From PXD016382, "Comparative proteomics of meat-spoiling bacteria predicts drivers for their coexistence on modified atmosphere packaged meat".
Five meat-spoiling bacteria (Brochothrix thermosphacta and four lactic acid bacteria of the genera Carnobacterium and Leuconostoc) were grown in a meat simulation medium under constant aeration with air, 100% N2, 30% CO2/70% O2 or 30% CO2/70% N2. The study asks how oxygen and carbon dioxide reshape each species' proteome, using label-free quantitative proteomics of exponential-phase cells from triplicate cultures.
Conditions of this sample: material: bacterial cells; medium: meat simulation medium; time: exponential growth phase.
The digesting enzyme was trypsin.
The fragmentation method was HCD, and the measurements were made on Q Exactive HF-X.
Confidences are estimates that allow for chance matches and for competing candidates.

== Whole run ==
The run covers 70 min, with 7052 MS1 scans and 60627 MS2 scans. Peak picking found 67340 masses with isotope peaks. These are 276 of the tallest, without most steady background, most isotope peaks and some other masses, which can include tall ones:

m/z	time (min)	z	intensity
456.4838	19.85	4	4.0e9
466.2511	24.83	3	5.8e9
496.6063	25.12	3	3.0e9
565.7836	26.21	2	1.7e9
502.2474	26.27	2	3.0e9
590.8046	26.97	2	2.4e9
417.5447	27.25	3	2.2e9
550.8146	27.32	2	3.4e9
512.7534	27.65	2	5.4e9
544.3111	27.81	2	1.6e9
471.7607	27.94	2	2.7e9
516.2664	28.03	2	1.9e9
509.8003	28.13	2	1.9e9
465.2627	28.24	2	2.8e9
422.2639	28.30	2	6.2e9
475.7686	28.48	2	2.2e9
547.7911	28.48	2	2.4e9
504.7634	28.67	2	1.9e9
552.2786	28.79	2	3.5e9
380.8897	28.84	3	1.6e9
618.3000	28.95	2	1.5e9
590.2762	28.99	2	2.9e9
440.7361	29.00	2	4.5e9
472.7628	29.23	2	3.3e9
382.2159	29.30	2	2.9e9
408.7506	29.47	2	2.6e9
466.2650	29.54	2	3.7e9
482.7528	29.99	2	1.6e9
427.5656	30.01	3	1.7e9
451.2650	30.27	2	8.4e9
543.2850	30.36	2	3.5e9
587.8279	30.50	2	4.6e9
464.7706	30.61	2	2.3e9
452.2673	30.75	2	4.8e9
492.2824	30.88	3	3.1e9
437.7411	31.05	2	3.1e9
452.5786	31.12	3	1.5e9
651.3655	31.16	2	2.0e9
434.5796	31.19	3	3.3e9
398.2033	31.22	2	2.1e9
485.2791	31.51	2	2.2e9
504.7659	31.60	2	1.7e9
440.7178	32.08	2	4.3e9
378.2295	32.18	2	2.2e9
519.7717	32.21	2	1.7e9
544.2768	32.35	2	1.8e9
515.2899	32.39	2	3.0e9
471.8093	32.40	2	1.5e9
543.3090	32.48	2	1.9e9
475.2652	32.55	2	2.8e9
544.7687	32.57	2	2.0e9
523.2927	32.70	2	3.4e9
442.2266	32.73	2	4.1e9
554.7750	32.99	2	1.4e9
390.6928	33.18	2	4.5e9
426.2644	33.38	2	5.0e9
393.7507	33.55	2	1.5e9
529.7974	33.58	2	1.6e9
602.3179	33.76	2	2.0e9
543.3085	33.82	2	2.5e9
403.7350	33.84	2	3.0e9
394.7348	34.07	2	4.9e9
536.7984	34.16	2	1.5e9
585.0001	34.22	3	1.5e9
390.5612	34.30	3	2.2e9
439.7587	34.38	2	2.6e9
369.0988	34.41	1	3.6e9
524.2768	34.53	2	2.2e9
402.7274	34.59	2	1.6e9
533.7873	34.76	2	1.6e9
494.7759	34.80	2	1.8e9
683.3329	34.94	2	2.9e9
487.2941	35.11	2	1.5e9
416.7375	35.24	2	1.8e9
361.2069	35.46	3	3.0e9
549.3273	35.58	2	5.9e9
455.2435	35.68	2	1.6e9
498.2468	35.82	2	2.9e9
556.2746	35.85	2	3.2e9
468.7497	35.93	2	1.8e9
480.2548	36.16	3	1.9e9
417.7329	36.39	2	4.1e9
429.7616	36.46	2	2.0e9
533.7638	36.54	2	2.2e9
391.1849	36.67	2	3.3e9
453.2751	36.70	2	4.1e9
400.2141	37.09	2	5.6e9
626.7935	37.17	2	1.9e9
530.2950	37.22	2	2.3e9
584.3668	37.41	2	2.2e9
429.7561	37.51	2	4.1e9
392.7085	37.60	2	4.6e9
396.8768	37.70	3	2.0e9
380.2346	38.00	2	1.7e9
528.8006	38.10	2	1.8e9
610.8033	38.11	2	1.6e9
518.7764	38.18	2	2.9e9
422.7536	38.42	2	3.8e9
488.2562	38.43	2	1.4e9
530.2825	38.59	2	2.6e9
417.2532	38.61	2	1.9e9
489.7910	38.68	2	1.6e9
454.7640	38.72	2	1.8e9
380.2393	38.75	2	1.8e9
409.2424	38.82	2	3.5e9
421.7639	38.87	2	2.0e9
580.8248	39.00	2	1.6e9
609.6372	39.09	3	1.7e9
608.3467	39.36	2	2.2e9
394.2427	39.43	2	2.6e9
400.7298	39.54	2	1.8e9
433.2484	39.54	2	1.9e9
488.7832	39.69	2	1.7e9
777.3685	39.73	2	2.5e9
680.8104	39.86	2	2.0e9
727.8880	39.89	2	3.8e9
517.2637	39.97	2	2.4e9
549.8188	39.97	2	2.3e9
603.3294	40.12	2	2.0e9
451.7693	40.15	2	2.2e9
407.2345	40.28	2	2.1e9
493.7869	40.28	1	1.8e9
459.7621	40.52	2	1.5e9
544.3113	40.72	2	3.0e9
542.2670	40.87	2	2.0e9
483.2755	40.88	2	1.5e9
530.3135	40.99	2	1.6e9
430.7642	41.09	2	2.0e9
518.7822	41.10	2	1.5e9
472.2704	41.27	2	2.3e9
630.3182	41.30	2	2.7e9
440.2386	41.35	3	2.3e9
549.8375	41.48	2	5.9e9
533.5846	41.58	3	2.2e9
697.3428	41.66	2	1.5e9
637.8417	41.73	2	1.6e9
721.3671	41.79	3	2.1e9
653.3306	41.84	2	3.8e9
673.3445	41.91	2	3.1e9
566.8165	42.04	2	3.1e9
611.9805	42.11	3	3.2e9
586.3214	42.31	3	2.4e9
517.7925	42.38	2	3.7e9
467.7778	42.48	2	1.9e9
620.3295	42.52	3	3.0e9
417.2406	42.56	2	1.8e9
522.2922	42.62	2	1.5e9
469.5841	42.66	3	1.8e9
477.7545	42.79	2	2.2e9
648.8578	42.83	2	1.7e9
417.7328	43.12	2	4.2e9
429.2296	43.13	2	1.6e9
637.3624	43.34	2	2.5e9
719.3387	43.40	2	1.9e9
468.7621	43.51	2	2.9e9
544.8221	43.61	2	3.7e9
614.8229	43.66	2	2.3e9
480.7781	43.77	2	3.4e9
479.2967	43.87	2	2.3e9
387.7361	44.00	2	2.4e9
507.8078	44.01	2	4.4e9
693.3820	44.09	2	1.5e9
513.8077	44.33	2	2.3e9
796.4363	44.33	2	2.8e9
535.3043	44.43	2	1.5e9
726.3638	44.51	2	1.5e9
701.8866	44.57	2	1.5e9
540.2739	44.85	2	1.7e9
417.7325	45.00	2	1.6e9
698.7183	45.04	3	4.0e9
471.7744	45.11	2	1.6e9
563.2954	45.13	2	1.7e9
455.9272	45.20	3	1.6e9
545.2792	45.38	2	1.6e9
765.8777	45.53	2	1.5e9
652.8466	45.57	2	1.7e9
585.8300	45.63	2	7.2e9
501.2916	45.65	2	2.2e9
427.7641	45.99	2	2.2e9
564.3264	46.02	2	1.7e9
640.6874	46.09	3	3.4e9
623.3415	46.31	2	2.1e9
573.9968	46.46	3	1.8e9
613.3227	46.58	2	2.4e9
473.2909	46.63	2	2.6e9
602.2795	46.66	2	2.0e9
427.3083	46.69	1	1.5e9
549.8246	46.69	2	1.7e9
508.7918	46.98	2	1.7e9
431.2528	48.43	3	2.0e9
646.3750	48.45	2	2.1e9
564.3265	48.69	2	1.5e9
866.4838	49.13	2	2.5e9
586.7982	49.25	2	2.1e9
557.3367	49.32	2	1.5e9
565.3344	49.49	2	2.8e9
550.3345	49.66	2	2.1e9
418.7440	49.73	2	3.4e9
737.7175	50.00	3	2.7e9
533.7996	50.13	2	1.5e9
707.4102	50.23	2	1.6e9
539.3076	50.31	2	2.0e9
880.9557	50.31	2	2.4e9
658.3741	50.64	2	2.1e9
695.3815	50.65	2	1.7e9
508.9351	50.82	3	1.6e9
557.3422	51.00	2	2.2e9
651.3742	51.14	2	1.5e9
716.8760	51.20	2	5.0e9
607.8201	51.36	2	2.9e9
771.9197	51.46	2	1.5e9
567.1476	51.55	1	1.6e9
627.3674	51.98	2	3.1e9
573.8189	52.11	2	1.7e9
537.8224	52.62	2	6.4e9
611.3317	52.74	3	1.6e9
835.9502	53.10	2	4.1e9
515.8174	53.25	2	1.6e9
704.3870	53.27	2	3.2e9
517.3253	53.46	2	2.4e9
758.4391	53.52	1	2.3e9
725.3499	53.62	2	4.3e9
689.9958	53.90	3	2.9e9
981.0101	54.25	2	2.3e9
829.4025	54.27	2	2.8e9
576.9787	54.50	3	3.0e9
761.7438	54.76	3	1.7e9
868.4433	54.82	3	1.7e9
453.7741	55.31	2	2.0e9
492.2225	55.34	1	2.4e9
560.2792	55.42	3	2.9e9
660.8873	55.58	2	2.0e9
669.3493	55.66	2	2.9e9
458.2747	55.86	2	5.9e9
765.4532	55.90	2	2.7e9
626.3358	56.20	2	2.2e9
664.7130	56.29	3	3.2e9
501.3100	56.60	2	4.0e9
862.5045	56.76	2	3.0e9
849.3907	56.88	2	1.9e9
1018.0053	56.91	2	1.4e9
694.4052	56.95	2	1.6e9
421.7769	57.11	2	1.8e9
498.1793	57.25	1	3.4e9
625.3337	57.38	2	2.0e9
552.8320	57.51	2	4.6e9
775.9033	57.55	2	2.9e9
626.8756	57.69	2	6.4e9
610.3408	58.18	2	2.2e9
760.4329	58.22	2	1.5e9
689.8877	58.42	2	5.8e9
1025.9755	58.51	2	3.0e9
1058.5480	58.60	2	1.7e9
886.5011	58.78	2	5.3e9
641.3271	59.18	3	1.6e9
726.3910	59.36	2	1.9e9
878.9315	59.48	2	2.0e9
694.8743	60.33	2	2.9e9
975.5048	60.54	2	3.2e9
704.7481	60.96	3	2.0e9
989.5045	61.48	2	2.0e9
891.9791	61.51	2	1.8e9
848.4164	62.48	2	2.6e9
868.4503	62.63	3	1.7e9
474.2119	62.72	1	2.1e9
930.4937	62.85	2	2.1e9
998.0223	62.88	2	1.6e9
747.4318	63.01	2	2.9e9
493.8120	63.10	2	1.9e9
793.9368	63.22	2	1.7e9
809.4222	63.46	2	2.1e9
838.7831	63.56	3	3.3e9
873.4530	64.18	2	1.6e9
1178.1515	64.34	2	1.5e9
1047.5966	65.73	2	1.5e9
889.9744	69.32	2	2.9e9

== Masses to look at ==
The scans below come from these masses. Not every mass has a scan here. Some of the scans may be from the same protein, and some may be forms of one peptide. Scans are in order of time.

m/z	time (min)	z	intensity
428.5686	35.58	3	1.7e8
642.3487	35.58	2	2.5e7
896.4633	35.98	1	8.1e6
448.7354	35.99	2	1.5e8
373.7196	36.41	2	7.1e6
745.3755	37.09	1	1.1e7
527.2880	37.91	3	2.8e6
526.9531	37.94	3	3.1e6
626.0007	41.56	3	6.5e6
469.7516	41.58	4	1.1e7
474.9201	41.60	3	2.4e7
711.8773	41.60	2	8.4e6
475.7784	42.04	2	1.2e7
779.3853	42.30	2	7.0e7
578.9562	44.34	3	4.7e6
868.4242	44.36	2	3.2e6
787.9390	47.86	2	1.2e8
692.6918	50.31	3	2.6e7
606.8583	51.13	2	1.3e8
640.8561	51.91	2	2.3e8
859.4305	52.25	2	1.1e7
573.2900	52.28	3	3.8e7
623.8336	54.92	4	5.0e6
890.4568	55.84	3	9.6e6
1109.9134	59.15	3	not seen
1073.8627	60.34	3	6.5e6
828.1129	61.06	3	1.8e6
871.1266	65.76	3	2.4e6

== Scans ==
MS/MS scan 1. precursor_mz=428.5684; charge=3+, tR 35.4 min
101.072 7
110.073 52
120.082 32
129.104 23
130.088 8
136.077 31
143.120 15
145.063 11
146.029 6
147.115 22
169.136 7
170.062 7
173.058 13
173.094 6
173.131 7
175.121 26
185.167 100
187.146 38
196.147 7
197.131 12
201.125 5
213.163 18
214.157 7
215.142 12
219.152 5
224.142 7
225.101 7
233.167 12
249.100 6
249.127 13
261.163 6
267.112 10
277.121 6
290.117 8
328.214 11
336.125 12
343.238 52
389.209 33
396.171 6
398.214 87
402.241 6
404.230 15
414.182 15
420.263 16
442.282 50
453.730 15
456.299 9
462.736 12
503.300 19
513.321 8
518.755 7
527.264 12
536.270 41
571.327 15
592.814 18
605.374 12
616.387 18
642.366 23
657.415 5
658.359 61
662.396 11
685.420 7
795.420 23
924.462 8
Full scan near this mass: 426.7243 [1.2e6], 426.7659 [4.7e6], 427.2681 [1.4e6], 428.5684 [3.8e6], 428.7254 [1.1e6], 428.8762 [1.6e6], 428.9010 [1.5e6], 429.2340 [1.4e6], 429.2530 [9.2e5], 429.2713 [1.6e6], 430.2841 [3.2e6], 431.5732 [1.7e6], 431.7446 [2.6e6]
Identified fragments: {"y1 +R": 175.121, "y4 +PAV": 442.282, "y5 +E": 571.327, "y6 +S": 658.359, "y7 +H": 795.420, "y7++": 398.214, "y8 +E": 924.462, "y8++": 462.736, "y9++ +F": 536.270, "y10++ +I": 592.814, "b2 +VI": 213.163, "y7-H2O++": 389.209, "y8-H2O++": 453.730, "y9-H2O++": 527.264, "a2": 185.167, "int(HS)": 225.101, "int(IF-CO)": 233.167, "int(EH-H2O)": 249.100, "int(FE-CO)": 249.127, "int(IF)": 261.163, "int(EH)": 267.112, "int(FE)": 277.121, "int(FEH-H2O)": 396.171, "int(FEH)": 414.182, "immonium H": 110.073, "immonium F": 120.082}
Call: VIFEHSEPAVR
Confidence: 0.99
Other possibilities: none
Source protein: Cof-type HAD-IIB family hydrolase (KII88_07075, A0AB35G046)

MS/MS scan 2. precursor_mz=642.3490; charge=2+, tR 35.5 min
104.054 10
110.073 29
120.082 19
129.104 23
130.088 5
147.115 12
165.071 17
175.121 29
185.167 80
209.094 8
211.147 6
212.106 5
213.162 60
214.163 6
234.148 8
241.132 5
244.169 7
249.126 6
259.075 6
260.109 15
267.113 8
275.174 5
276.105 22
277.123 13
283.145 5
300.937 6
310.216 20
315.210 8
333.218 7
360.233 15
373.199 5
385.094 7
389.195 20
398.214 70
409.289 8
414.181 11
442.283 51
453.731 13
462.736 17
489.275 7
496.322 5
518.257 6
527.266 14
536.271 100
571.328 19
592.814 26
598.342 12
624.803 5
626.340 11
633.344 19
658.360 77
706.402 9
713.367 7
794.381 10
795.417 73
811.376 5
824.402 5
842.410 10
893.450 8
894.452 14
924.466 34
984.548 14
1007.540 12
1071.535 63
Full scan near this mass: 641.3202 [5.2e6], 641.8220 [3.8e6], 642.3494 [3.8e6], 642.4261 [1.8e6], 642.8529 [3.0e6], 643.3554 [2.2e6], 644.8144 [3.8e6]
Same neutral mass as scan 1, in a different charge state and at about the same time. Shared peaks include that scan's y5, y6, y7, y7++, y8, y8++, y9++ and y10++.
Identified fragments: {"y1 +R": 175.121, "y4 +PAV": 442.283, "y5 +E": 571.328, "y6 +S": 658.360, "y7 +H": 795.417, "y7++": 398.214, "y8 +E": 924.466, "y8++": 462.736, "y9 +F": 1071.535, "y9++": 536.271, "y10++ +I": 592.814, "b2 +VI": 213.162, "b3 +F": 360.233, "b4 +E": 489.275, "b5 +H": 626.340, "b6 +S": 713.367, "b7 +E": 842.410, "y8-H2O++": 453.731, "y9-H2O++": 527.266, "b7-H2O": 824.402, "a2": 185.167, "a5": 598.342, "prec-H2O++": 633.344, "int(FE-CO)": 249.126, "int(EH)": 267.113, "int(FE)": 277.123, "int(FEH)": 414.181, "immonium H": 110.073, "immonium F": 120.082, "b2 13C": 214.163}
Call: VIFEHSEPAVR
Confidence: 0.99
Other possibilities: none
Source protein: Cof-type HAD-IIB family hydrolase (KII88_07075, A0AB35G046)

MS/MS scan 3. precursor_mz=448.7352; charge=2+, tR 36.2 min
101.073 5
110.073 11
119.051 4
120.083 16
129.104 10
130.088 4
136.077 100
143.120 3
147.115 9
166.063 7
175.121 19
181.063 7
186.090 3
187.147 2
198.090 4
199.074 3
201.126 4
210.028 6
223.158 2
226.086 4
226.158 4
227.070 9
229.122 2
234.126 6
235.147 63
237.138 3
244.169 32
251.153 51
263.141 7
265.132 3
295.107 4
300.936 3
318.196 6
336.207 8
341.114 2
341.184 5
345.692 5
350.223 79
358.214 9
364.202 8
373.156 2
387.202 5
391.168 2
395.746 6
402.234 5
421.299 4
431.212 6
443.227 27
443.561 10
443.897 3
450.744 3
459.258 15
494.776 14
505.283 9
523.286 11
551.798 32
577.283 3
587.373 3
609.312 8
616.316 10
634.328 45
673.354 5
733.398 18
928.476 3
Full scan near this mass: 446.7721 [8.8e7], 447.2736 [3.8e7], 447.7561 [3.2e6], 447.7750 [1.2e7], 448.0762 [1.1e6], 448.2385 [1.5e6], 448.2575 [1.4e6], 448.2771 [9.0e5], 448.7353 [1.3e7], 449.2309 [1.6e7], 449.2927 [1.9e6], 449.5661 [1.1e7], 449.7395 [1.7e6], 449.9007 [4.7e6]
Identified fragments: {"y1 +K": 147.115, "y2 +P": 244.169, "y3 +N": 358.214, "y4 +F": 505.283, "y5 +E": 634.328, "y6 +V": 733.398, "b2 +YV": 263.141, "y1-H2O": 129.104, "y1-NH3": 130.088, "y2-H2O": 226.158, "y3-NH3": 341.184, "y5-H2O": 616.316, "a2": 235.147, "int(VE-CO)": 201.126, "int(VE)": 229.122, "int(EFN-H2O)": 373.156, "int(EFN)": 391.168, "immonium F": 120.083, "immonium Y": 136.077}
Call: YVEFNPK
Confidence: 0.99
Other possibilities: none
Source protein: Cof-type HAD-IIB family hydrolase (KII88_07075, A0AB35G046)

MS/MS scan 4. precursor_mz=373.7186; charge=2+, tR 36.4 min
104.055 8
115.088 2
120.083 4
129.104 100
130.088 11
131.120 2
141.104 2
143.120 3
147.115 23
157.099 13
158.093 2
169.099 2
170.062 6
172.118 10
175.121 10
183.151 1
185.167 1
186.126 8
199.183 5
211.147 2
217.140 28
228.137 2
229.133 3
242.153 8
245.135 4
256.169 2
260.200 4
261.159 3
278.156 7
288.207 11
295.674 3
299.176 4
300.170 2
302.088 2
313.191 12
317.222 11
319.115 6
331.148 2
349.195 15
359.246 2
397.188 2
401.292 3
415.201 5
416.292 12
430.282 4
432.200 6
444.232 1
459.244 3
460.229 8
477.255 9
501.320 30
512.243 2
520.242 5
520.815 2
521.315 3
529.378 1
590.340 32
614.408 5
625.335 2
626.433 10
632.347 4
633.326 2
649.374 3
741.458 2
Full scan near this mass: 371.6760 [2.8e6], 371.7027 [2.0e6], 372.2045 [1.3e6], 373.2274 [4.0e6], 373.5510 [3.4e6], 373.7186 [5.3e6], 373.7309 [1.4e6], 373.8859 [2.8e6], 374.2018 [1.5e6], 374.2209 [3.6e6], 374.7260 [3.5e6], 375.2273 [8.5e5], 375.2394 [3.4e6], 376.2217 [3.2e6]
Identified fragments: {"y1 +K": 147.115, "y2 +M": 278.156, "y3 +A": 349.195, "y4 +Q": 477.255, "y5 +L": 590.340, "y5++": 295.674, "b2 +GV": 157.099, "y1-NH3": 130.088, "y4-H2O": 459.244, "y4-NH3": 460.229, "a2": 129.104, "int(LQ)": 242.153, "int(LQA)": 313.191, "int(QAM)": 331.148, "int(LQAM)": 444.232, "immonium M": 104.055}
Call: GVLQAMK
Confidence: 0.90
Other possibilities: none
Source protein: Galactokinase (galK, A0ABS7V2A1)
Apparently also in the isolation window: MIAAIAR/2 at m/z 373.23, with y1 175.121, b2 245.135, y3 359.246, y4 430.282, y5 501.320, y6 614.408

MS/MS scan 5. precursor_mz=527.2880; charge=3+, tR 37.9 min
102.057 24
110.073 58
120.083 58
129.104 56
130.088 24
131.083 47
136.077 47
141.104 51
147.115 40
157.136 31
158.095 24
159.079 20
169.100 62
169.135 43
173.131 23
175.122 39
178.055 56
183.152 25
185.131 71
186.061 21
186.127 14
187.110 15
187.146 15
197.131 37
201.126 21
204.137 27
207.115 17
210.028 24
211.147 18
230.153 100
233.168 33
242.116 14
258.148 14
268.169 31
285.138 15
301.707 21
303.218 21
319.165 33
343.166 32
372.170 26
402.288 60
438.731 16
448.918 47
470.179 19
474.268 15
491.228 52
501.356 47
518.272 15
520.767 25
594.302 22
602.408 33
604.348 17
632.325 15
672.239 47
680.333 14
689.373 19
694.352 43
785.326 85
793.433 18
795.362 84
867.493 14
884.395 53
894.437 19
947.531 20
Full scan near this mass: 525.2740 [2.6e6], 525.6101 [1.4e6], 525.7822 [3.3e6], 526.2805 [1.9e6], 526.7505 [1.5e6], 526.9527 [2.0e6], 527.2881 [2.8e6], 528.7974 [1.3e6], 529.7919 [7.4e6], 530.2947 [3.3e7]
Identified fragments: {"y1 +R": 175.122, "y2 +K": 303.218, "y3 +V": 402.288, "y4 +V": 501.356, "y5 +T": 602.408, "y5++": 301.707, "y8 +TDE": 947.531, "y8++": 474.268, "y10++ +FI": 604.348, "y11+++ +H": 448.918, "b3 +YAH": 372.170, "b5 +FI": 632.325, "y1-NH3": 158.095, "b12-NH3++": 694.352, "a2": 207.115, "immonium E": 102.057, "immonium H": 110.073, "immonium F": 120.083, "immonium Y": 136.077}
Call: YAHFITDETVVKR at M+1
Confidence: 0.99
Other possibilities: none
Source protein: Galactokinase (galK, A0ABS7V2A1)

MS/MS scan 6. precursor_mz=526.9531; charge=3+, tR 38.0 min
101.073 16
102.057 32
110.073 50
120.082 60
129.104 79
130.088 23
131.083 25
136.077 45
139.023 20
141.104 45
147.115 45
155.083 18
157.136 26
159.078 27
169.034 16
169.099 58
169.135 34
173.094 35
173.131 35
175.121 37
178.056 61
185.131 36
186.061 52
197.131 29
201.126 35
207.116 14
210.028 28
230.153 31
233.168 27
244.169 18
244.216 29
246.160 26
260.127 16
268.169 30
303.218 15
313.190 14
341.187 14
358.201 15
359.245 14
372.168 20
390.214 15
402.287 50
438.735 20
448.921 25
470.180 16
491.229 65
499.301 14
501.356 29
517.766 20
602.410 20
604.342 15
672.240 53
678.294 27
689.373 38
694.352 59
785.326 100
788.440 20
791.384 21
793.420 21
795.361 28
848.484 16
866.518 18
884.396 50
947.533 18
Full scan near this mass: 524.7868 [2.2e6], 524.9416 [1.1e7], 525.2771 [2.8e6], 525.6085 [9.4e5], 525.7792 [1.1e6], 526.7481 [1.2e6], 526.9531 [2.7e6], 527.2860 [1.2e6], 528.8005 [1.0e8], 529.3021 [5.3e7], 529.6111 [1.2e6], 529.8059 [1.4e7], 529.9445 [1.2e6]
Identified fragments: {"y1 +R": 175.121, "y2 +K": 303.218, "y3 +V": 402.287, "y4 +V": 501.356, "y5 +T": 602.410, "y8 +TDE": 947.533, "y10++ +FI": 604.342, "y11+++ +H": 448.921, "b3 +YAH": 372.168, "b4++ +F": 260.127, "b12-NH3++": 694.352, "a2": 207.116, "immonium E": 102.057, "immonium H": 110.073, "immonium F": 120.082, "immonium Y": 136.077}
Call: YAHFITDETVVKR
Confidence: 0.99
Other possibilities: none
Source protein: Galactokinase (galK, A0ABS7V2A1)

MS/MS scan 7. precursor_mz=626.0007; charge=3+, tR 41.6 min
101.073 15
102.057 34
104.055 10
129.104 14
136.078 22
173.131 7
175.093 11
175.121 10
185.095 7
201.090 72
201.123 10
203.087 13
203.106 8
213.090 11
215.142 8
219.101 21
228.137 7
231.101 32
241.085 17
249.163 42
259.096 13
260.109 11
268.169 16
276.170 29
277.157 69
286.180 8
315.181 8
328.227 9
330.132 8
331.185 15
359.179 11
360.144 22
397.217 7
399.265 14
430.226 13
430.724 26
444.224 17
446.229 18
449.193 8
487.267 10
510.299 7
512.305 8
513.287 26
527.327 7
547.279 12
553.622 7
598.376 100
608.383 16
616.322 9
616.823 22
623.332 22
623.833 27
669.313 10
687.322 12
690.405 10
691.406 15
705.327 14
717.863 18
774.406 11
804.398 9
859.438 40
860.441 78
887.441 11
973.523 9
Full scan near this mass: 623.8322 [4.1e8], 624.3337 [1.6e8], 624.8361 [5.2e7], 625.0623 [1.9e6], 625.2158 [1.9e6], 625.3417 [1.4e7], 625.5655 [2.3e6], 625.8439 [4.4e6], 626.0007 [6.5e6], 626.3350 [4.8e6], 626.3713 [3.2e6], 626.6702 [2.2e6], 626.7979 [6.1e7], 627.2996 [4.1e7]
Identified fragments: {"y3++ +SDK": 175.093, "y4 +P": 446.229, "y5 +T": 547.279, "y12++": 717.863, "y13++ +I": 774.406, "b2 +LS": 201.123, "y1-H2O": 129.104, "a2": 173.131, "immonium Q": 101.073}
Call: LSQIFVDKFNHTPSDK
Confidence: 0.90
Other possibilities: none
Source protein: Galactokinase (galK, A0ABS7V2A1)

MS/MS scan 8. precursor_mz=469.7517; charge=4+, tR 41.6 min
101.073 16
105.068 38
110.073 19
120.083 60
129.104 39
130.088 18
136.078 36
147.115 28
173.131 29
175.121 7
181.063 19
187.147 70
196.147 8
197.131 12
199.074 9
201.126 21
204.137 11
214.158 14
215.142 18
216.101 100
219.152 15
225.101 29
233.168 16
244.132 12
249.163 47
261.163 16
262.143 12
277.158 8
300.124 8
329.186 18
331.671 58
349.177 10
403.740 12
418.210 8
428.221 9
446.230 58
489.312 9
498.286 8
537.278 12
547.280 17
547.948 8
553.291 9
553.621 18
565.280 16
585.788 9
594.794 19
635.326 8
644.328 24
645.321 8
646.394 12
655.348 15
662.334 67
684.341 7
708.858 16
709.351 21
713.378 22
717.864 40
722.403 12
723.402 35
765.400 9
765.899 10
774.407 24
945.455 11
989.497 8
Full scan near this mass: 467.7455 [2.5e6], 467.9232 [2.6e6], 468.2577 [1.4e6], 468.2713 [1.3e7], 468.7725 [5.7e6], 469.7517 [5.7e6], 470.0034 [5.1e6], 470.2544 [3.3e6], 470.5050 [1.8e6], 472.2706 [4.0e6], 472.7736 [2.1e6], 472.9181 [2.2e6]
The same neutral mass as scan 7, at another charge and at about the same time. Recurring here: that scan's b2, y4, y5, y12++ and y13++.
Identified fragments: {"y1 +K": 147.115, "y2 +D": 262.143, "y3 +S": 349.177, "y4 +P": 446.230, "y5 +T": 547.280, "y6 +H": 684.341, "y8 +FN": 945.455, "y9++ +K": 537.278, "y10++ +D": 594.794, "y11++ +V": 644.328, "y12++ +F": 717.864, "y13++ +I": 774.407, "b2 +LS": 201.126, "b3 +Q": 329.186, "y1-H2O": 129.104, "y1-NH3": 130.088, "y2-H2O": 244.132, "y4-H2O": 428.221, "y10-H2O++": 585.788, "y11-H2O++": 635.326, "y12-H2O++": 708.858, "y12-NH3++": 709.351, "y13-H2O++": 765.400, "y13-NH3++": 765.899, "a2": 173.131, "int(PSD)": 300.124, "immonium Q": 101.073, "immonium H": 110.073, "immonium F": 120.083}
Call: LSQIFVDKFNHTPSDK
Confidence: 0.99
Other possibilities: none
Source protein: Galactokinase (galK, A0ABS7V2A1)

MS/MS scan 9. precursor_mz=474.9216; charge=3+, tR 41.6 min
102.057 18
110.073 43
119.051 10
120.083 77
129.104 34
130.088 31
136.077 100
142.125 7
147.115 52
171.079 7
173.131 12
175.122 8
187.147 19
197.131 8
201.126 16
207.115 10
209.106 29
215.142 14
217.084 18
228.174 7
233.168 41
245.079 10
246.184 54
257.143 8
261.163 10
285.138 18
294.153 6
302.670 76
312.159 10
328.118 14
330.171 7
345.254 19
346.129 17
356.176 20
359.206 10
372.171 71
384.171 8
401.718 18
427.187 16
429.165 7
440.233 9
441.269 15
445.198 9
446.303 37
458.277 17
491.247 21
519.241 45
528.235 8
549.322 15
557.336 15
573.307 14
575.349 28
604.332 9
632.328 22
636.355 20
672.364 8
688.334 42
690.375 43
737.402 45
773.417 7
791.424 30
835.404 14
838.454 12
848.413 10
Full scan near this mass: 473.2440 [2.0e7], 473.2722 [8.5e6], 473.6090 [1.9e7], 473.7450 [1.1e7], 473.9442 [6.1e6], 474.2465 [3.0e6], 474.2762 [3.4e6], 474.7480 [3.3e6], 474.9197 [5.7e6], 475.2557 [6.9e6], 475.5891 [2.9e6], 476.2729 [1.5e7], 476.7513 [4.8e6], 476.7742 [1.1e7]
Against scan 6, this peptide measures about 156.09 Da lighter. Recurring here: that scan's b3. Shifted by that mass: scan 6's y4 to 345.254 (y3 here), y8 to 791.424 (y7 here).
Identified fragments: {"y1 +K": 147.115, "y2 +V": 246.184, "y3 +V": 345.254, "y3++": 173.131, "y4 +T": 446.303, "y5 +E": 575.349, "y6 +D": 690.375, "y7 +T": 791.424, "b3 +YAH": 372.171, "b4 +F": 519.241, "b5 +I": 632.328, "b7 +TD": 848.413, "y1-H2O": 129.104, "y1-NH3": 130.088, "y2-H2O": 228.174, "y4-NH3++": 215.142, "y5-H2O": 557.336, "y6-H2O": 672.364, "y7-H2O": 773.417, "a2": 207.115, "a4": 491.247, "a5": 604.332, "int(TV)": 201.126, "int(AH)": 209.106, "int(TD)": 217.084, "int(DE)": 245.079, "int(HF-CO)": 257.143, "int(HF)": 285.138, "int(ITD-H2O)": 312.159, "int(TDE-H2O)": 328.118, "int(ITD)": 330.171, "int(TDE)": 346.129, "int(AHF)": 356.176, "int(DETV)": 445.198, "immonium E": 102.057, "immonium H": 110.073, "immonium F": 120.083, "immonium Y": 136.077}
Call: YAHFITDETVVK
Confidence: 0.99
Other possibilities: none
Source protein: Galactokinase (galK, A0ABS7V2A1)
Apparently also in the isolation window: LFDDVSPR/2 at m/z 474.75, with y1 175.122, b2 261.163, y3 359.206, y4 458.277, y5 573.307, y6 688.334, y7 835.404

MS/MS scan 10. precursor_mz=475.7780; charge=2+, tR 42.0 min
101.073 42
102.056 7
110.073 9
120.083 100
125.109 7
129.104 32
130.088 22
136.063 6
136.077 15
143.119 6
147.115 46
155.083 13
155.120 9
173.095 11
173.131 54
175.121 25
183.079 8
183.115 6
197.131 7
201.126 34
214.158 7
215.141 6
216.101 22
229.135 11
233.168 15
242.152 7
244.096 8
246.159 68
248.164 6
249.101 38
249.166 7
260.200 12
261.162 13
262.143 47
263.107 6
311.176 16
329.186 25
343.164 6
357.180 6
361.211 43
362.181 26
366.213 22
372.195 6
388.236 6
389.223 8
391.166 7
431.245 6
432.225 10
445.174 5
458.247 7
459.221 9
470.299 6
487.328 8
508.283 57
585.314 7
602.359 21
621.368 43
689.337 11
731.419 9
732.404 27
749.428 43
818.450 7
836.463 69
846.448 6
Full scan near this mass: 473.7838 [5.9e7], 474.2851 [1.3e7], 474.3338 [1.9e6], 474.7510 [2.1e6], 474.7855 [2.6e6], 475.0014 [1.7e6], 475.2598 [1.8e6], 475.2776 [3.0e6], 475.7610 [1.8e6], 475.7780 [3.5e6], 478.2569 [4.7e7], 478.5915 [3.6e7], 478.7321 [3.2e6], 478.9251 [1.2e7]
Identified fragments: {"y1 +K": 147.115, "y2 +D": 262.143, "y3 +V": 361.211, "y4 +F": 508.283, "y5 +I": 621.368, "y6 +Q": 749.428, "y7 +S": 836.463, "b2 +LS": 201.126, "b3 +Q": 329.186, "y1-H2O": 129.104, "y1-NH3": 130.088, "y6-H2O": 731.419, "y6-NH3": 732.404, "y6-H2O++": 366.213, "y7-H2O": 818.450, "b2-H2O": 183.115, "b3-H2O": 311.176, "a2": 173.131, "int(QI-CO)": 214.158, "int(SQ)": 216.101, "int(IF-CO)": 233.168, "int(QI)": 242.152, "int(IF)": 261.162, "int(QIF)": 389.223, "immonium Q": 101.073, "immonium F": 120.083}
Call: LSQIFVDK at M+1
Confidence: 0.99
Other possibilities: none
Source protein: Galactokinase (galK, A0ABS7V2A1)

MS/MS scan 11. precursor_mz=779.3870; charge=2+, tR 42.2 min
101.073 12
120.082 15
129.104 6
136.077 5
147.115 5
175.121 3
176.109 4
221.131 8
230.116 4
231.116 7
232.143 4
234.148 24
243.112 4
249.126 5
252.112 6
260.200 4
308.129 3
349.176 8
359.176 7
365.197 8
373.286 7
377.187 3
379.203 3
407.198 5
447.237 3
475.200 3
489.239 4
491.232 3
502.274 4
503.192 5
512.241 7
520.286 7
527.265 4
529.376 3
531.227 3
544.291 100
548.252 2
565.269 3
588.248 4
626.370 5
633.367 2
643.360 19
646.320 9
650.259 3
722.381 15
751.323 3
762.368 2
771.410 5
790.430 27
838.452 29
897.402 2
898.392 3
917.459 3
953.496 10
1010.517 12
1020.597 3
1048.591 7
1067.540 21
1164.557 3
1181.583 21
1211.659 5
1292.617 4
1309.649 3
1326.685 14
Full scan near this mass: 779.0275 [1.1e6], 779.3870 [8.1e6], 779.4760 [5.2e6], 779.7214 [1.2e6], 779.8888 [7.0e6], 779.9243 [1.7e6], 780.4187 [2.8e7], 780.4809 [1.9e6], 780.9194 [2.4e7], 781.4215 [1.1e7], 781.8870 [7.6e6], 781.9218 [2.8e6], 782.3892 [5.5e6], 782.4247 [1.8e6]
Identified fragments: {"y1 +R": 175.121, "y2 +G": 232.143, "y4 +NT": 447.237, "y5 +P": 544.291, "y6 +V": 643.360, "y7 +F": 790.430, "y8 +Y": 953.496, "y9 +G": 1010.517, "y10 +G": 1067.540, "y11 +N": 1181.583, "y12 +Q": 1309.649, "b2 +FT": 249.126, "b3 +Q": 377.187, "b4 +N": 491.232, "b5 +G": 548.252, "y5-NH3": 527.265, "y11-NH3": 1164.557, "y12-NH3": 1292.617, "y12-H2O++": 646.320, "b2-H2O": 231.116, "b3-H2O": 359.176, "b5-NH3": 531.227, "b6-NH3": 588.248, "b8-H2O": 897.402, "b8-NH3": 898.392, "a2": 221.131, "int(TQ)": 230.116, "int(QN)": 243.112, "immonium Q": 101.073, "immonium F": 120.082, "immonium Y": 136.077}
Call: FTQNGGYFVPNTGR
Confidence: 0.99
Other possibilities: none
Source protein: Cof-type HAD-IIB family hydrolase (KII88_07075, A0AB35G046)

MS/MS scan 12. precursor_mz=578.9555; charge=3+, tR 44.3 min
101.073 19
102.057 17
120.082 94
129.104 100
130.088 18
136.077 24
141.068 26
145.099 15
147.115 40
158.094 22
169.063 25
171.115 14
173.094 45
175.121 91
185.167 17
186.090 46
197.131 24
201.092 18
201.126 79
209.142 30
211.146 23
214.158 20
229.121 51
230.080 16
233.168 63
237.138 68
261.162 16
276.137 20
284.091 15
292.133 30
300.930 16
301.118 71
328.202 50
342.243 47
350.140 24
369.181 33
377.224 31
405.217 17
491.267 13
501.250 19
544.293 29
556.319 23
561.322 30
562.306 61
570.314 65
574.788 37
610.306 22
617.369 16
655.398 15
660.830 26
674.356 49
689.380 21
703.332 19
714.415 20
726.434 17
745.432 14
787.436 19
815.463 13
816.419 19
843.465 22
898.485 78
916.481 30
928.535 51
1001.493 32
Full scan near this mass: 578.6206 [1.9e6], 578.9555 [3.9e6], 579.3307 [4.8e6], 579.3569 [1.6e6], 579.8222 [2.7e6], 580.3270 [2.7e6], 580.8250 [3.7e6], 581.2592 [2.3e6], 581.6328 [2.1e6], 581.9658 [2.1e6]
Identified fragments: {"y1 +K": 147.115, "y6": 703.332, "y7 +L": 816.419, "y9 +GQ": 1001.493, "y9++": 501.250, "y10++ +F": 574.788, "y11++ +A": 610.306, "y12++ +T": 660.830, "b2 +AN": 186.090, "b3 +D": 301.118, "y1-H2O": 129.104, "y1-NH3": 130.088, "b2-NH3": 169.063, "b3-NH3": 284.091, "a2": 158.094, "int(AFG)": 276.137, "immonium Q": 101.073, "immonium F": 120.082}
Call: ANDLTAFGQLM[+15.9949]NASHK at M+1
Confidence: 0.98
Other possibilities: none
Source protein: Galactokinase (galK, A0ABS7V2A1)

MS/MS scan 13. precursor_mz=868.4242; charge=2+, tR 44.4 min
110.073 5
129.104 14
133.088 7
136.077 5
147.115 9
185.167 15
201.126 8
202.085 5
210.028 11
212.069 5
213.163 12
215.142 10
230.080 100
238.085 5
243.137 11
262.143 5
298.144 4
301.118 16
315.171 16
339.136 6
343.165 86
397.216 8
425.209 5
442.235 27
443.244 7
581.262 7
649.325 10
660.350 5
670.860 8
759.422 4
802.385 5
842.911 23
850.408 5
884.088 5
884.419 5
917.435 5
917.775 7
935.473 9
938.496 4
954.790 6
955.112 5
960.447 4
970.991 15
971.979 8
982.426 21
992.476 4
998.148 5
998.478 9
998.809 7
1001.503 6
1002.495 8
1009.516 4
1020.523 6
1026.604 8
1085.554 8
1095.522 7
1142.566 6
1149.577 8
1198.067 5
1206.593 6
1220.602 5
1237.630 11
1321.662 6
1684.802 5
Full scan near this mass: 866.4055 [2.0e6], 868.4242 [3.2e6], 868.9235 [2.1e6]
Identified fragments: no ion series assigned
Call: no reliable match

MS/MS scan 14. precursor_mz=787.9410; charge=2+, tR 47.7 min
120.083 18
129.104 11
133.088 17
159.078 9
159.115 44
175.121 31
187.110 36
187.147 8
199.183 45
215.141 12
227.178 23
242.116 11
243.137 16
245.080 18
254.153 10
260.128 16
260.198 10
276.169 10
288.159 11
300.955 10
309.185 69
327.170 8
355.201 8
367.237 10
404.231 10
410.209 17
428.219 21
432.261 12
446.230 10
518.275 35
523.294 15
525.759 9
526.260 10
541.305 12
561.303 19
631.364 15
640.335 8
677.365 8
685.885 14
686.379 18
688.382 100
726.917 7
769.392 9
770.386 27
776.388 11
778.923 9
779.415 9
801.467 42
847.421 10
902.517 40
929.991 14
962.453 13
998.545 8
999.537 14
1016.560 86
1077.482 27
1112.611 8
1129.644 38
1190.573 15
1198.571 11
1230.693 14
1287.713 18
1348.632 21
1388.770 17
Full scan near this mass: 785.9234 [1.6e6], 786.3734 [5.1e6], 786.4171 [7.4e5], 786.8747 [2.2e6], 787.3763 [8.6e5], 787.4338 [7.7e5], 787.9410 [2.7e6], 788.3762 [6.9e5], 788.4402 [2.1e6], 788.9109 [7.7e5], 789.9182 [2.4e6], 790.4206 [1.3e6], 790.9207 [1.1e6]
Identified fragments: {"y1 +R": 175.121, "y2 +T": 276.169, "y3 +Q": 404.231, "y4 +N": 518.275, "y5 +L": 631.364, "y6 +G": 688.382, "y7 +L": 801.467, "y8 +T": 902.517, "y9 +N": 1016.560, "y10 +L": 1129.644, "y11 +T": 1230.693, "y12 +G": 1287.713, "y13 +T": 1388.770, "b2 +SV": 187.110, "b3 +T": 288.159, "b5 +GT": 446.230, "y9-H2O": 998.545, "y9-NH3": 999.537, "y10-NH3": 1112.611, "y13-H2O++": 685.885, "y13-NH3++": 686.379, "b4-H2O": 327.170, "b5-H2O": 428.219, "b6-H2O": 541.305, "a2": 159.115, "int(TG)": 159.078, "int(TL-CO)": 187.147, "int(TL)": 215.141, "int(TGT-H2O)": 242.116, "int(TGT)": 260.128}
Call: SVTGTLNTLGLNQTR
Confidence: 0.99
Other possibilities: none
Source protein: Cof-type HAD-IIB family hydrolase (KII88_07075, A0AB35G046)

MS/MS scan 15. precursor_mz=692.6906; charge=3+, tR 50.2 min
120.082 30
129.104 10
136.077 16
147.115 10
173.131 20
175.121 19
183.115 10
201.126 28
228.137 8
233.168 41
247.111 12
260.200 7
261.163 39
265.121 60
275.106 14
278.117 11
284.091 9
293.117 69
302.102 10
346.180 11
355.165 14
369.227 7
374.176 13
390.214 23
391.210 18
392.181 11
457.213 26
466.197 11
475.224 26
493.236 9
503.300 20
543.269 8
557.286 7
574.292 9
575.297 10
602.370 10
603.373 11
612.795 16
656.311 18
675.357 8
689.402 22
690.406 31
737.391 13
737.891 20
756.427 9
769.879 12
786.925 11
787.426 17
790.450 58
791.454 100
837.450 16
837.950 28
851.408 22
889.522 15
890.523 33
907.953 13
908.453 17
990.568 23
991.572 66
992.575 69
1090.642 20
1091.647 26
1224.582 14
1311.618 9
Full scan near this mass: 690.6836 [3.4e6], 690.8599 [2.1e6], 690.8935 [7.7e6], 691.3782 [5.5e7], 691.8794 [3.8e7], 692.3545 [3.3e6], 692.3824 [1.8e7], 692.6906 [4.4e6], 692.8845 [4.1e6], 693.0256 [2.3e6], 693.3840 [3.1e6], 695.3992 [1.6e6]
Identified fragments: {"y1 +R": 175.121, "y10": 1224.582, "y10++": 612.795, "y11 +S": 1311.618, "y11++": 656.311, "y13++ +NI": 769.879, "y14++ +Y": 851.408, "y15++ +I": 907.953, "b2 +LF": 261.163, "a2": 233.168, "immonium F": 120.082, "immonium Y": 136.077, "y15++ 13C": 908.453}
Call: LFIYNISPADKQYMSER at M+1
Confidence: 0.90
Other possibilities: none
Source protein: Cof-type HAD-IIB family hydrolase (KII88_07075, A0AB35G046)

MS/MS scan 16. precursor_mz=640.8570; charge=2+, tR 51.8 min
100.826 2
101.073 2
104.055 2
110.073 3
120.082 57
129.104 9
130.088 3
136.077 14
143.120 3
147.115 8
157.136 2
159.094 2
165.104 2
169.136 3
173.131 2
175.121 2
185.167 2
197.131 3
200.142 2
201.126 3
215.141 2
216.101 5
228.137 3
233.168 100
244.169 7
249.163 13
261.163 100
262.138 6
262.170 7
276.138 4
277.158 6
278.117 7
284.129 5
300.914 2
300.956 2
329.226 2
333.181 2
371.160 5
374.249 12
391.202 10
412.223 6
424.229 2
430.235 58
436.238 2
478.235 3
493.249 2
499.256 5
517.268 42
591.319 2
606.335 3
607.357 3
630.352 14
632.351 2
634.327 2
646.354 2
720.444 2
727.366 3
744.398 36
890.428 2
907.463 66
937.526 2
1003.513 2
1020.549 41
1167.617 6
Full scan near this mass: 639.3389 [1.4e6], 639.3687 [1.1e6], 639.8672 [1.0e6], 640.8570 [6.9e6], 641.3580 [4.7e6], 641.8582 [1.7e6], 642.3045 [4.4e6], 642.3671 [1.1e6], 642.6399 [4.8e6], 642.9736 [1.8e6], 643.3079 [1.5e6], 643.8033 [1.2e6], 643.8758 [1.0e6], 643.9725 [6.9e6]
Identified fragments: {"y1 +K": 147.115, "y3 +AD": 333.181, "y4 +P": 430.235, "y5 +S": 517.268, "y6 +I": 630.352, "y7 +N": 744.398, "y8 +Y": 907.463, "y9 +I": 1020.549, "y10 +F": 1167.617, "b2 +LF": 261.163, "b3 +I": 374.249, "y1-H2O": 129.104, "y1-NH3": 130.088, "y4-H2O": 412.223, "y5-H2O": 499.256, "y7-NH3": 727.366, "y8-NH3": 890.428, "y9-NH3": 1003.513, "b5-NH3": 634.327, "a2": 233.168, "int(IS-CO)": 173.131, "int(NI-CO)": 200.142, "int(IS)": 201.126, "int(NI)": 228.137, "int(IY-CO)": 249.163, "int(IY)": 277.158, "int(YN)": 278.117, "int(PAD)": 284.129, "int(SPAD)": 371.160, "int(IYN)": 391.202, "int(FIY)": 424.229, "int(YNIS)": 478.235, "immonium F": 120.082, "immonium Y": 136.077}
Call: LFIYNISPADK
Confidence: 0.99
Other possibilities: none
Source protein: Cof-type HAD-IIB family hydrolase (KII88_07075, A0AB35G046)

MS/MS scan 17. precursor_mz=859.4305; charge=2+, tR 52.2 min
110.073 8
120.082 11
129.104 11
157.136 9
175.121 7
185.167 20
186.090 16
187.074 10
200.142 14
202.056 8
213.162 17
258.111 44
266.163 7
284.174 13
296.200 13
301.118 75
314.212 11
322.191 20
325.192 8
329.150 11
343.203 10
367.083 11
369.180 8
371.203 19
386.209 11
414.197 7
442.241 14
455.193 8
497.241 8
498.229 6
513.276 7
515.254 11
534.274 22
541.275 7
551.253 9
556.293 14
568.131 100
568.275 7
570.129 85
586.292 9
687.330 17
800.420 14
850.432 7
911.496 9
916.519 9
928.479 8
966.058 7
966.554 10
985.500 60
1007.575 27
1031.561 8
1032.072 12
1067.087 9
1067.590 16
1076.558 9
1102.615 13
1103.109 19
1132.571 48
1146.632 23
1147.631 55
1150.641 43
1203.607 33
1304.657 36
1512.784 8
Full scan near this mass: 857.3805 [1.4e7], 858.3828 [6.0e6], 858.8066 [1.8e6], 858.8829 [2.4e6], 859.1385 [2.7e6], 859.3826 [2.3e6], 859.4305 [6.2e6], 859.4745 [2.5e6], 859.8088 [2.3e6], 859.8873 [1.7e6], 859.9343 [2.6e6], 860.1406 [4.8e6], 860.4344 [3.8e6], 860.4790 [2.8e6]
Identified fragments: {"y2 +HK": 284.174, "y3 +S": 371.203, "y4 +A": 442.241, "y5 +N": 556.293, "y6 +M": 687.330, "y7 +L": 800.420, "y8 +Q": 928.479, "y9 +G": 985.500, "y10 +F": 1132.571, "y11 +A": 1203.607, "y12 +T": 1304.657, "b2 +AN": 186.090, "b3 +D": 301.118, "b4 +L": 414.197, "b5 +T": 515.254, "b6 +A": 586.292, "y1-H2O": 129.104, "y2-H2O": 266.163, "b5-H2O": 497.241, "b5-NH3": 498.229, "b6-H2O": 568.275, "a4": 386.209, "prec-H2O++": 850.432, "immonium H": 110.073, "immonium F": 120.082}
Call: ANDLTAFGQLMNASHK
Confidence: 0.99
Other possibilities: none
Source protein: Galactokinase (galK, A0ABS7V2A1)

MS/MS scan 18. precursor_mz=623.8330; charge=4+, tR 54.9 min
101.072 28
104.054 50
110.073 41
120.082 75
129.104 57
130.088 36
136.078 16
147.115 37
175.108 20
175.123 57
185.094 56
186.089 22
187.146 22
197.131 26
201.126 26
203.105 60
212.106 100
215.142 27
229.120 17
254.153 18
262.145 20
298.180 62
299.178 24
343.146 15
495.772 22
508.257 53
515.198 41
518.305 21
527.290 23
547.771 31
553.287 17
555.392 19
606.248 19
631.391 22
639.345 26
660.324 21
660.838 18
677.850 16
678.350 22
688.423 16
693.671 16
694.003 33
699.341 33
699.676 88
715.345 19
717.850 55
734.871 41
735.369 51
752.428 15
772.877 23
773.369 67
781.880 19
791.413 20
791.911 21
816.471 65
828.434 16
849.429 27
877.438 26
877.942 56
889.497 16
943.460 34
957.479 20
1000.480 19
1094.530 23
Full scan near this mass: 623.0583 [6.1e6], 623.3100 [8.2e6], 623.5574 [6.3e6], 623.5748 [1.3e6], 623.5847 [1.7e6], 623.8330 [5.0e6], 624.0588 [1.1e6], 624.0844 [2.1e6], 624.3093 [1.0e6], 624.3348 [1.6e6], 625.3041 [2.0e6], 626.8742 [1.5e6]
Identified fragments: {"y1 +K": 147.115, "y2 +D": 262.145, "y5 +YTL": 639.345, "y6 +I": 752.428, "y8++ +TH": 495.772, "y9++ +D": 553.287, "y12++ +DDV": 717.850, "y13++ +Q": 781.880, "b4": 518.305, "b5 +L": 631.391, "b7 +GQ": 816.471, "y1-H2O": 129.104, "y1-NH3": 130.088, "y13-H2O++": 772.877, "y13-NH3++": 773.369, "immonium Q": 101.072, "immonium H": 110.073, "immonium F": 120.082, "immonium Y": 136.078}
Call: KIFELGQIQDDVDTHIYTLDK at M+1
Confidence: 0.99
Other possibilities: none
Source protein: Cof-type HAD-IIB family hydrolase (KII88_07075, A0AB35G046)

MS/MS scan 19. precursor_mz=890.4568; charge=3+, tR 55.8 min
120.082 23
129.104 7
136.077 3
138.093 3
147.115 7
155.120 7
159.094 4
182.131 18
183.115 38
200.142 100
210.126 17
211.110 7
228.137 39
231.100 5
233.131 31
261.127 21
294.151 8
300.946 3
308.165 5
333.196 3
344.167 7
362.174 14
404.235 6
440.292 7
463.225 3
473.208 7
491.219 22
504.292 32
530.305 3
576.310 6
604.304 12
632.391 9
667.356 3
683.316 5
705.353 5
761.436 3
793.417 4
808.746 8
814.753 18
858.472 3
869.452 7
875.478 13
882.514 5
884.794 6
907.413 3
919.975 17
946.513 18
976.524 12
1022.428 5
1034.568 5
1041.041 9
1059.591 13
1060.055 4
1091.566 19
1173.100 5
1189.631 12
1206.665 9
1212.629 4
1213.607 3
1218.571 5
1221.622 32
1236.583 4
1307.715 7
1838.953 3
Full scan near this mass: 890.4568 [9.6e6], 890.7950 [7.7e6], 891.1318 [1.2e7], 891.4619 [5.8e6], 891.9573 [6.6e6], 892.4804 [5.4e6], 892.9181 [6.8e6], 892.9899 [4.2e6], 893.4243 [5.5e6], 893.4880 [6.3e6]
Identified fragments: {"y1 +K": 147.115, "y2 +M[+15.9949]": 294.151, "y4 +PI": 504.292, "y5 +K": 632.391, "y6 +E": 761.436, "y7 +N": 875.478, "y8 +A": 946.513, "y9 +L": 1059.591, "y9++": 530.305, "y10 +F": 1206.665, "y11 +T": 1307.715, "y15++": 869.452, "y16 +T": 1838.953, "y16++": 919.975, "y17++ +I": 976.524, "y18++ +E": 1041.041, "y19++ +T": 1091.566, "y20++ +Y": 1173.100, "y21++ +P": 1221.622, "y21+++": 814.753, "b2 +QV": 228.137, "y1-H2O": 129.104, "y4-CH4SO": 440.292, "y8-CH4SO": 882.514, "y10-NH3": 1189.631, "y21-H2O++": 1212.629, "b2-H2O": 210.126, "b2-NH3": 211.110, "b3-NH3": 308.165, "a2": 200.142, "prec-NH3+++": 884.794, "int(TE)": 231.100, "int(PY-CO)": 233.131, "int(PY)": 261.127, "int(PYT-H2O)": 344.167, "int(PYT)": 362.174, "int(PYTE)": 491.219, "int(PYTEI)": 604.304, "int(PYTEIT)": 705.353, "immonium F": 120.082, "immonium Y": 136.077}
Call: QVPYTEITSDDLTFLANEKPIM[+15.9949]K
Confidence: 0.90
Other possibilities: none
Source protein: Cof-type HAD-IIB family hydrolase (KII88_07075, A0AB35G046)

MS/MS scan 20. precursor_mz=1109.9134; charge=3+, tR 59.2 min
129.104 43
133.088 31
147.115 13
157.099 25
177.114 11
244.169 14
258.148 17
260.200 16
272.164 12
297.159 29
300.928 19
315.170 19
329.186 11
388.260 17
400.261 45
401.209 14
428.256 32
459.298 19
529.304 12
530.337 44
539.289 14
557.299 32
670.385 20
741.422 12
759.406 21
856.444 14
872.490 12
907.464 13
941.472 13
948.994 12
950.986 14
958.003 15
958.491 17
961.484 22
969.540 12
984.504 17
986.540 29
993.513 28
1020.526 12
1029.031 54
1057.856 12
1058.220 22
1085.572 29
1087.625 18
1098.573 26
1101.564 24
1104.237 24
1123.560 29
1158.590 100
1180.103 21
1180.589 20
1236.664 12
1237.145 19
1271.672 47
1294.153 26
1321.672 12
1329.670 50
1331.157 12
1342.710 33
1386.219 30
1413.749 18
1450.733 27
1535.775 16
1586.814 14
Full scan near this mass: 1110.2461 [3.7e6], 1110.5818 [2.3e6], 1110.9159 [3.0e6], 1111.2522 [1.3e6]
Identified fragments: {"y1 +K": 147.115, "y2 +I": 260.200, "y3 +Q": 388.260, "y4 +A": 459.298, "y5 +A": 530.337, "y7 +ND": 759.406, "y8 +L": 872.490, "y9 +N": 986.540, "y10 +D": 1101.564, "y11 +G": 1158.590, "y12 +L": 1271.672, "y13 +A": 1342.710, "y14 +A": 1413.749, "y21++": 1123.560, "y22++ +L": 1180.103, "y24++ +DI": 1294.153, "y25++ +A": 1329.670, "y26++ +L": 1386.219, "y27++ +E": 1450.733, "b2 +GV": 157.099, "b3 +T": 258.148, "b4 +G": 315.170, "b5 +L": 428.256, "b6 +E": 557.299, "b7 +L": 670.385, "b8 +A": 741.422, "b9 +D": 856.444, "b10 +I": 969.540, "b17++": 907.464, "b18++ +T": 958.003, "b19++ +A": 993.513, "b20++ +A": 1029.031, "b21++ +L": 1085.572, "b4-H2O": 297.159, "b6-H2O": 539.289, "b18-H2O++": 948.994, "b19-H2O++": 984.504, "b20-NH3++": 1020.526, "a2": 129.104, "a5": 400.261, "a6": 529.304, "prec-NH3+++": 1104.237, "int(TGL)": 272.164, "int(TGLE)": 401.209}
Call: GVTGLELADILHIDHDNTAALGDNLNDAAQIK
Confidence: 0.99
Other possibilities: none
Source protein: Cof-type HAD-IIB family hydrolase (KII88_07075, A0AB35G046)

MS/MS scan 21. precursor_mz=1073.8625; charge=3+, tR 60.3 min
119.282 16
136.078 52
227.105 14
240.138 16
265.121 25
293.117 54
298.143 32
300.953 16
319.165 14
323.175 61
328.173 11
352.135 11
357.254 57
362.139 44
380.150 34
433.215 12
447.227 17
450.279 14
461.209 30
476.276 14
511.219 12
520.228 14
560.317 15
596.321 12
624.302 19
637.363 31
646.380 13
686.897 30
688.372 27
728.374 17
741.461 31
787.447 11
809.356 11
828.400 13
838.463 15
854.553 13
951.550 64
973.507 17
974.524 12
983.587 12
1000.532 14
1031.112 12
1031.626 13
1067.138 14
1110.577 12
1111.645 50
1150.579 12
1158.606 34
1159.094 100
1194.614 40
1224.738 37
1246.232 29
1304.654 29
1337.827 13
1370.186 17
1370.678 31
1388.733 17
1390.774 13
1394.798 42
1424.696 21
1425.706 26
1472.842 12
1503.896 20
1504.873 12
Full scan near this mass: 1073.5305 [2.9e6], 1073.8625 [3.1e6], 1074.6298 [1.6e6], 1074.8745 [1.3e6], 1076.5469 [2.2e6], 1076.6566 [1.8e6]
Identified fragments: {"y3 +GDK": 319.165, "y4 +Q": 447.227, "y5 +I": 560.317, "y7 +GA": 688.372, "y8 +V": 787.447, "y9 +W": 973.507, "y10 +H": 1110.577, "y14": 1424.696, "y22++": 1159.094, "y23++ +A": 1194.614, "y25++ +GY": 1304.654, "y26++ +M": 1370.186, "b2 +YE": 293.117, "b3 +S": 380.150, "y22-NH3++": 1150.579, "b3-H2O": 362.139, "b4-H2O": 461.209, "a2": 265.121, "int(MGY)": 352.135, "immonium Y": 136.078, "y26++ 13C": 1370.678, "y14 13C": 1425.706}
Call: YESVMGYAPSFYVAN[+0.9840]IGEGAHWVGAIQGDK at M+2
Confidence: 0.75
Other possibilities: YESVMGYAPSFYVANIGEGAHWVGAIQGDK at M+3 (0.15)
A deamidated peptide is hard to tell from a heavier isotope of the unmodified one.
Source protein: Galactokinase (galK, A0ABS7V2A1)

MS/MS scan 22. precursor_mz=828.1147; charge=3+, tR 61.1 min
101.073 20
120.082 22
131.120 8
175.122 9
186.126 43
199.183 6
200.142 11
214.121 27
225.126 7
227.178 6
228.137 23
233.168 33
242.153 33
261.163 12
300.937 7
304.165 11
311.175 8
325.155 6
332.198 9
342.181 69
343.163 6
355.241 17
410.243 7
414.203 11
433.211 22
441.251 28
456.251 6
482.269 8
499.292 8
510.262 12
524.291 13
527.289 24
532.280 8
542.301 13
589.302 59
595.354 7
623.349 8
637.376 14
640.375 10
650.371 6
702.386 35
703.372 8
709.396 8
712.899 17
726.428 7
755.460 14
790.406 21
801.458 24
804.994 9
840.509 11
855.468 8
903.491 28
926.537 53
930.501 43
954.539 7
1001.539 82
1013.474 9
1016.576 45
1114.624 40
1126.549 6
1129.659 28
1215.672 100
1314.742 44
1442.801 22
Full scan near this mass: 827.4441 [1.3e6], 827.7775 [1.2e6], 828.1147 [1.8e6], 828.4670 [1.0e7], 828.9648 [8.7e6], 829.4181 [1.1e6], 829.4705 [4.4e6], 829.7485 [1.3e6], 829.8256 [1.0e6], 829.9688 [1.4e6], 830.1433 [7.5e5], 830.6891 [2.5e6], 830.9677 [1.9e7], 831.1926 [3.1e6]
Identified fragments: {"y9": 1013.474, "y10 +L": 1126.549, "b2 +IQ": 242.153, "b3 +L": 355.241, "b2-NH3": 225.126}
Call: IQLILSDLDETLLNDDGSIHQK at M+2
Confidence: 0.45
Other possibilities: none
Source protein: Cof-type HAD-IIB family hydrolase (KII88_07075, A0AB35G046), if the peptide is right

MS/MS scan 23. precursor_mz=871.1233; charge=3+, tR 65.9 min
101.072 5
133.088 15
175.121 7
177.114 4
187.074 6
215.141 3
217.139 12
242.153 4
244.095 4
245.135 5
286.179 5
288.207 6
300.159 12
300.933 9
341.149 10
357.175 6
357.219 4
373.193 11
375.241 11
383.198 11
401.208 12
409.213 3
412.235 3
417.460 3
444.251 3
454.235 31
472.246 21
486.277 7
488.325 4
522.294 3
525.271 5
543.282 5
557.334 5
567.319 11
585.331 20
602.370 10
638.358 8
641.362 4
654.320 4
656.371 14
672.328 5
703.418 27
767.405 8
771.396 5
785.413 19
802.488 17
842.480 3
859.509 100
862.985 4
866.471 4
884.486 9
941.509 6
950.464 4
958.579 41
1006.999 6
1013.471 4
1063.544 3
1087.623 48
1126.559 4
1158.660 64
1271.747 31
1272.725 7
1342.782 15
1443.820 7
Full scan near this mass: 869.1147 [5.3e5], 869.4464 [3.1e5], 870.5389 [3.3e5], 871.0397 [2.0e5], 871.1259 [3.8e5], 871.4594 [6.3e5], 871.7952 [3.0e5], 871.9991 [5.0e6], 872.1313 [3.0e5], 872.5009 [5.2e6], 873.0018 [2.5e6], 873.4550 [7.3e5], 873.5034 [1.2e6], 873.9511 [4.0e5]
Identified fragments: {"y3 +HQK": 412.235, "y9": 1013.471, "y10 +L": 1126.559, "y17++": 950.464, "y18++ +L": 1006.999, "y19++ +I": 1063.544, "b2 +MI": 245.135, "b3 +Q": 373.193, "b4 +L": 486.277, "a2": 217.139, "immonium Q": 101.072}
Call: MIQLILSDLDETLLNDDGSIHQK
Confidence: 0.90
Other possibilities: none
Source protein: Cof-type HAD-IIB family hydrolase (KII88_07075, A0AB35G046)
Apparently also in the isolation window: DALTALAEVGVTNLSLR/2 at m/z 872.00, with y1 175.121, b2 187.074, y2 288.207, b3 300.159, y3 375.241, b4 401.208, b5 472.246, y4 488.325, b6 585.331, y5 602.370, b7 656.371, y6 703.418, b8 785.413, y7 802.488, y8 859.509, b9 884.486, y9 958.579, y10 1087.623, y11 1158.660, y12 1271.747, y13 1342.782

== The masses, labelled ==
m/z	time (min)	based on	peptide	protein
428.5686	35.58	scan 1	VIFEHSEPAVR	Cof-type HAD-IIB family hydrolase (A0AB35G046)
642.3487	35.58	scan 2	VIFEHSEPAVR	Cof-type HAD-IIB family hydrolase (A0AB35G046)
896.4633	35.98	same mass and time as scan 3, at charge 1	YVEFNPK	Cof-type HAD-IIB family hydrolase (A0AB35G046)
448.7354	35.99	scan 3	YVEFNPK	Cof-type HAD-IIB family hydrolase (A0AB35G046)
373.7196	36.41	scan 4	GVLQAMK	galK
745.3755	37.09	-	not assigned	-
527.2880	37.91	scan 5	YAHFITDETVVKR at M+1	galK
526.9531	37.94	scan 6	YAHFITDETVVKR	galK
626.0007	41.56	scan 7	LSQIFVDKFNHTPSDK	galK
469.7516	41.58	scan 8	LSQIFVDKFNHTPSDK	galK
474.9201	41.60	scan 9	YAHFITDETVVK	galK
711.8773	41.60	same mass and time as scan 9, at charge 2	YAHFITDETVVK	galK
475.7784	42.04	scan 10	LSQIFVDK at M+1	galK
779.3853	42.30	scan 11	FTQNGGYFVPNTGR	Cof-type HAD-IIB family hydrolase (A0AB35G046)
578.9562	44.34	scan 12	ANDLTAFGQLM[+15.9949]NASHK at M+1	galK
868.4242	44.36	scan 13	not assigned	-
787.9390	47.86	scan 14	SVTGTLNTLGLNQTR	Cof-type HAD-IIB family hydrolase (A0AB35G046)
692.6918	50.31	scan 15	LFIYNISPADKQYMSER at M+1	Cof-type HAD-IIB family hydrolase (A0AB35G046)
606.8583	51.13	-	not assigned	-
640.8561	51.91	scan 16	LFIYNISPADK	Cof-type HAD-IIB family hydrolase (A0AB35G046)
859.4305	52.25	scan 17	ANDLTAFGQLMNASHK	galK
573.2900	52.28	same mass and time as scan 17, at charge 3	ANDLTAFGQLMNASHK	galK
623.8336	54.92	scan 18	KIFELGQIQDDVDTHIYTLDK at M+1	Cof-type HAD-IIB family hydrolase (A0AB35G046)
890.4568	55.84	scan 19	QVPYTEITSDDLTFLANEKPIM[+15.9949]K	Cof-type HAD-IIB family hydrolase (A0AB35G046)
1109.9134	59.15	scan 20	GVTGLELADILHIDHDNTAALGDNLNDAAQIK	Cof-type HAD-IIB family hydrolase (A0AB35G046)
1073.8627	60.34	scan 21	YESVMGYAPSFYVAN[+0.9840]IGEGAHWVGAIQGDK at M+2 (uncertain)	galK
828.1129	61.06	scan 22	IQLILSDLDETLLNDDGSIHQK at M+2 (only a guess)	Cof-type HAD-IIB family hydrolase (A0AB35G046), if the peptide is right
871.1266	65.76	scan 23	MIQLILSDLDETLLNDDGSIHQK	Cof-type HAD-IIB family hydrolase (A0AB35G046)

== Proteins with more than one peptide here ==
- Scans 1, 2, 3, 11, 14, 15, 16, 18, 19, 20 and 23: 10 peptides of Cof-type HAD-IIB family hydrolase (KII88_07075, A0AB35G046). These scans cover residues 1-23, 31-44, 48-62, 97-168, 192-198 and 203-234 of its 275 residues. Scan 22 may belong here too.
- Scans 4, 5, 6, 7, 8, 9, 10, 12, 17 and 21: 7 peptides of Galactokinase (galK, A0ABS7V2A1). These scans cover residues 8-23, 99-105, 260-272, 292-307 and 367-396 of its 396 residues.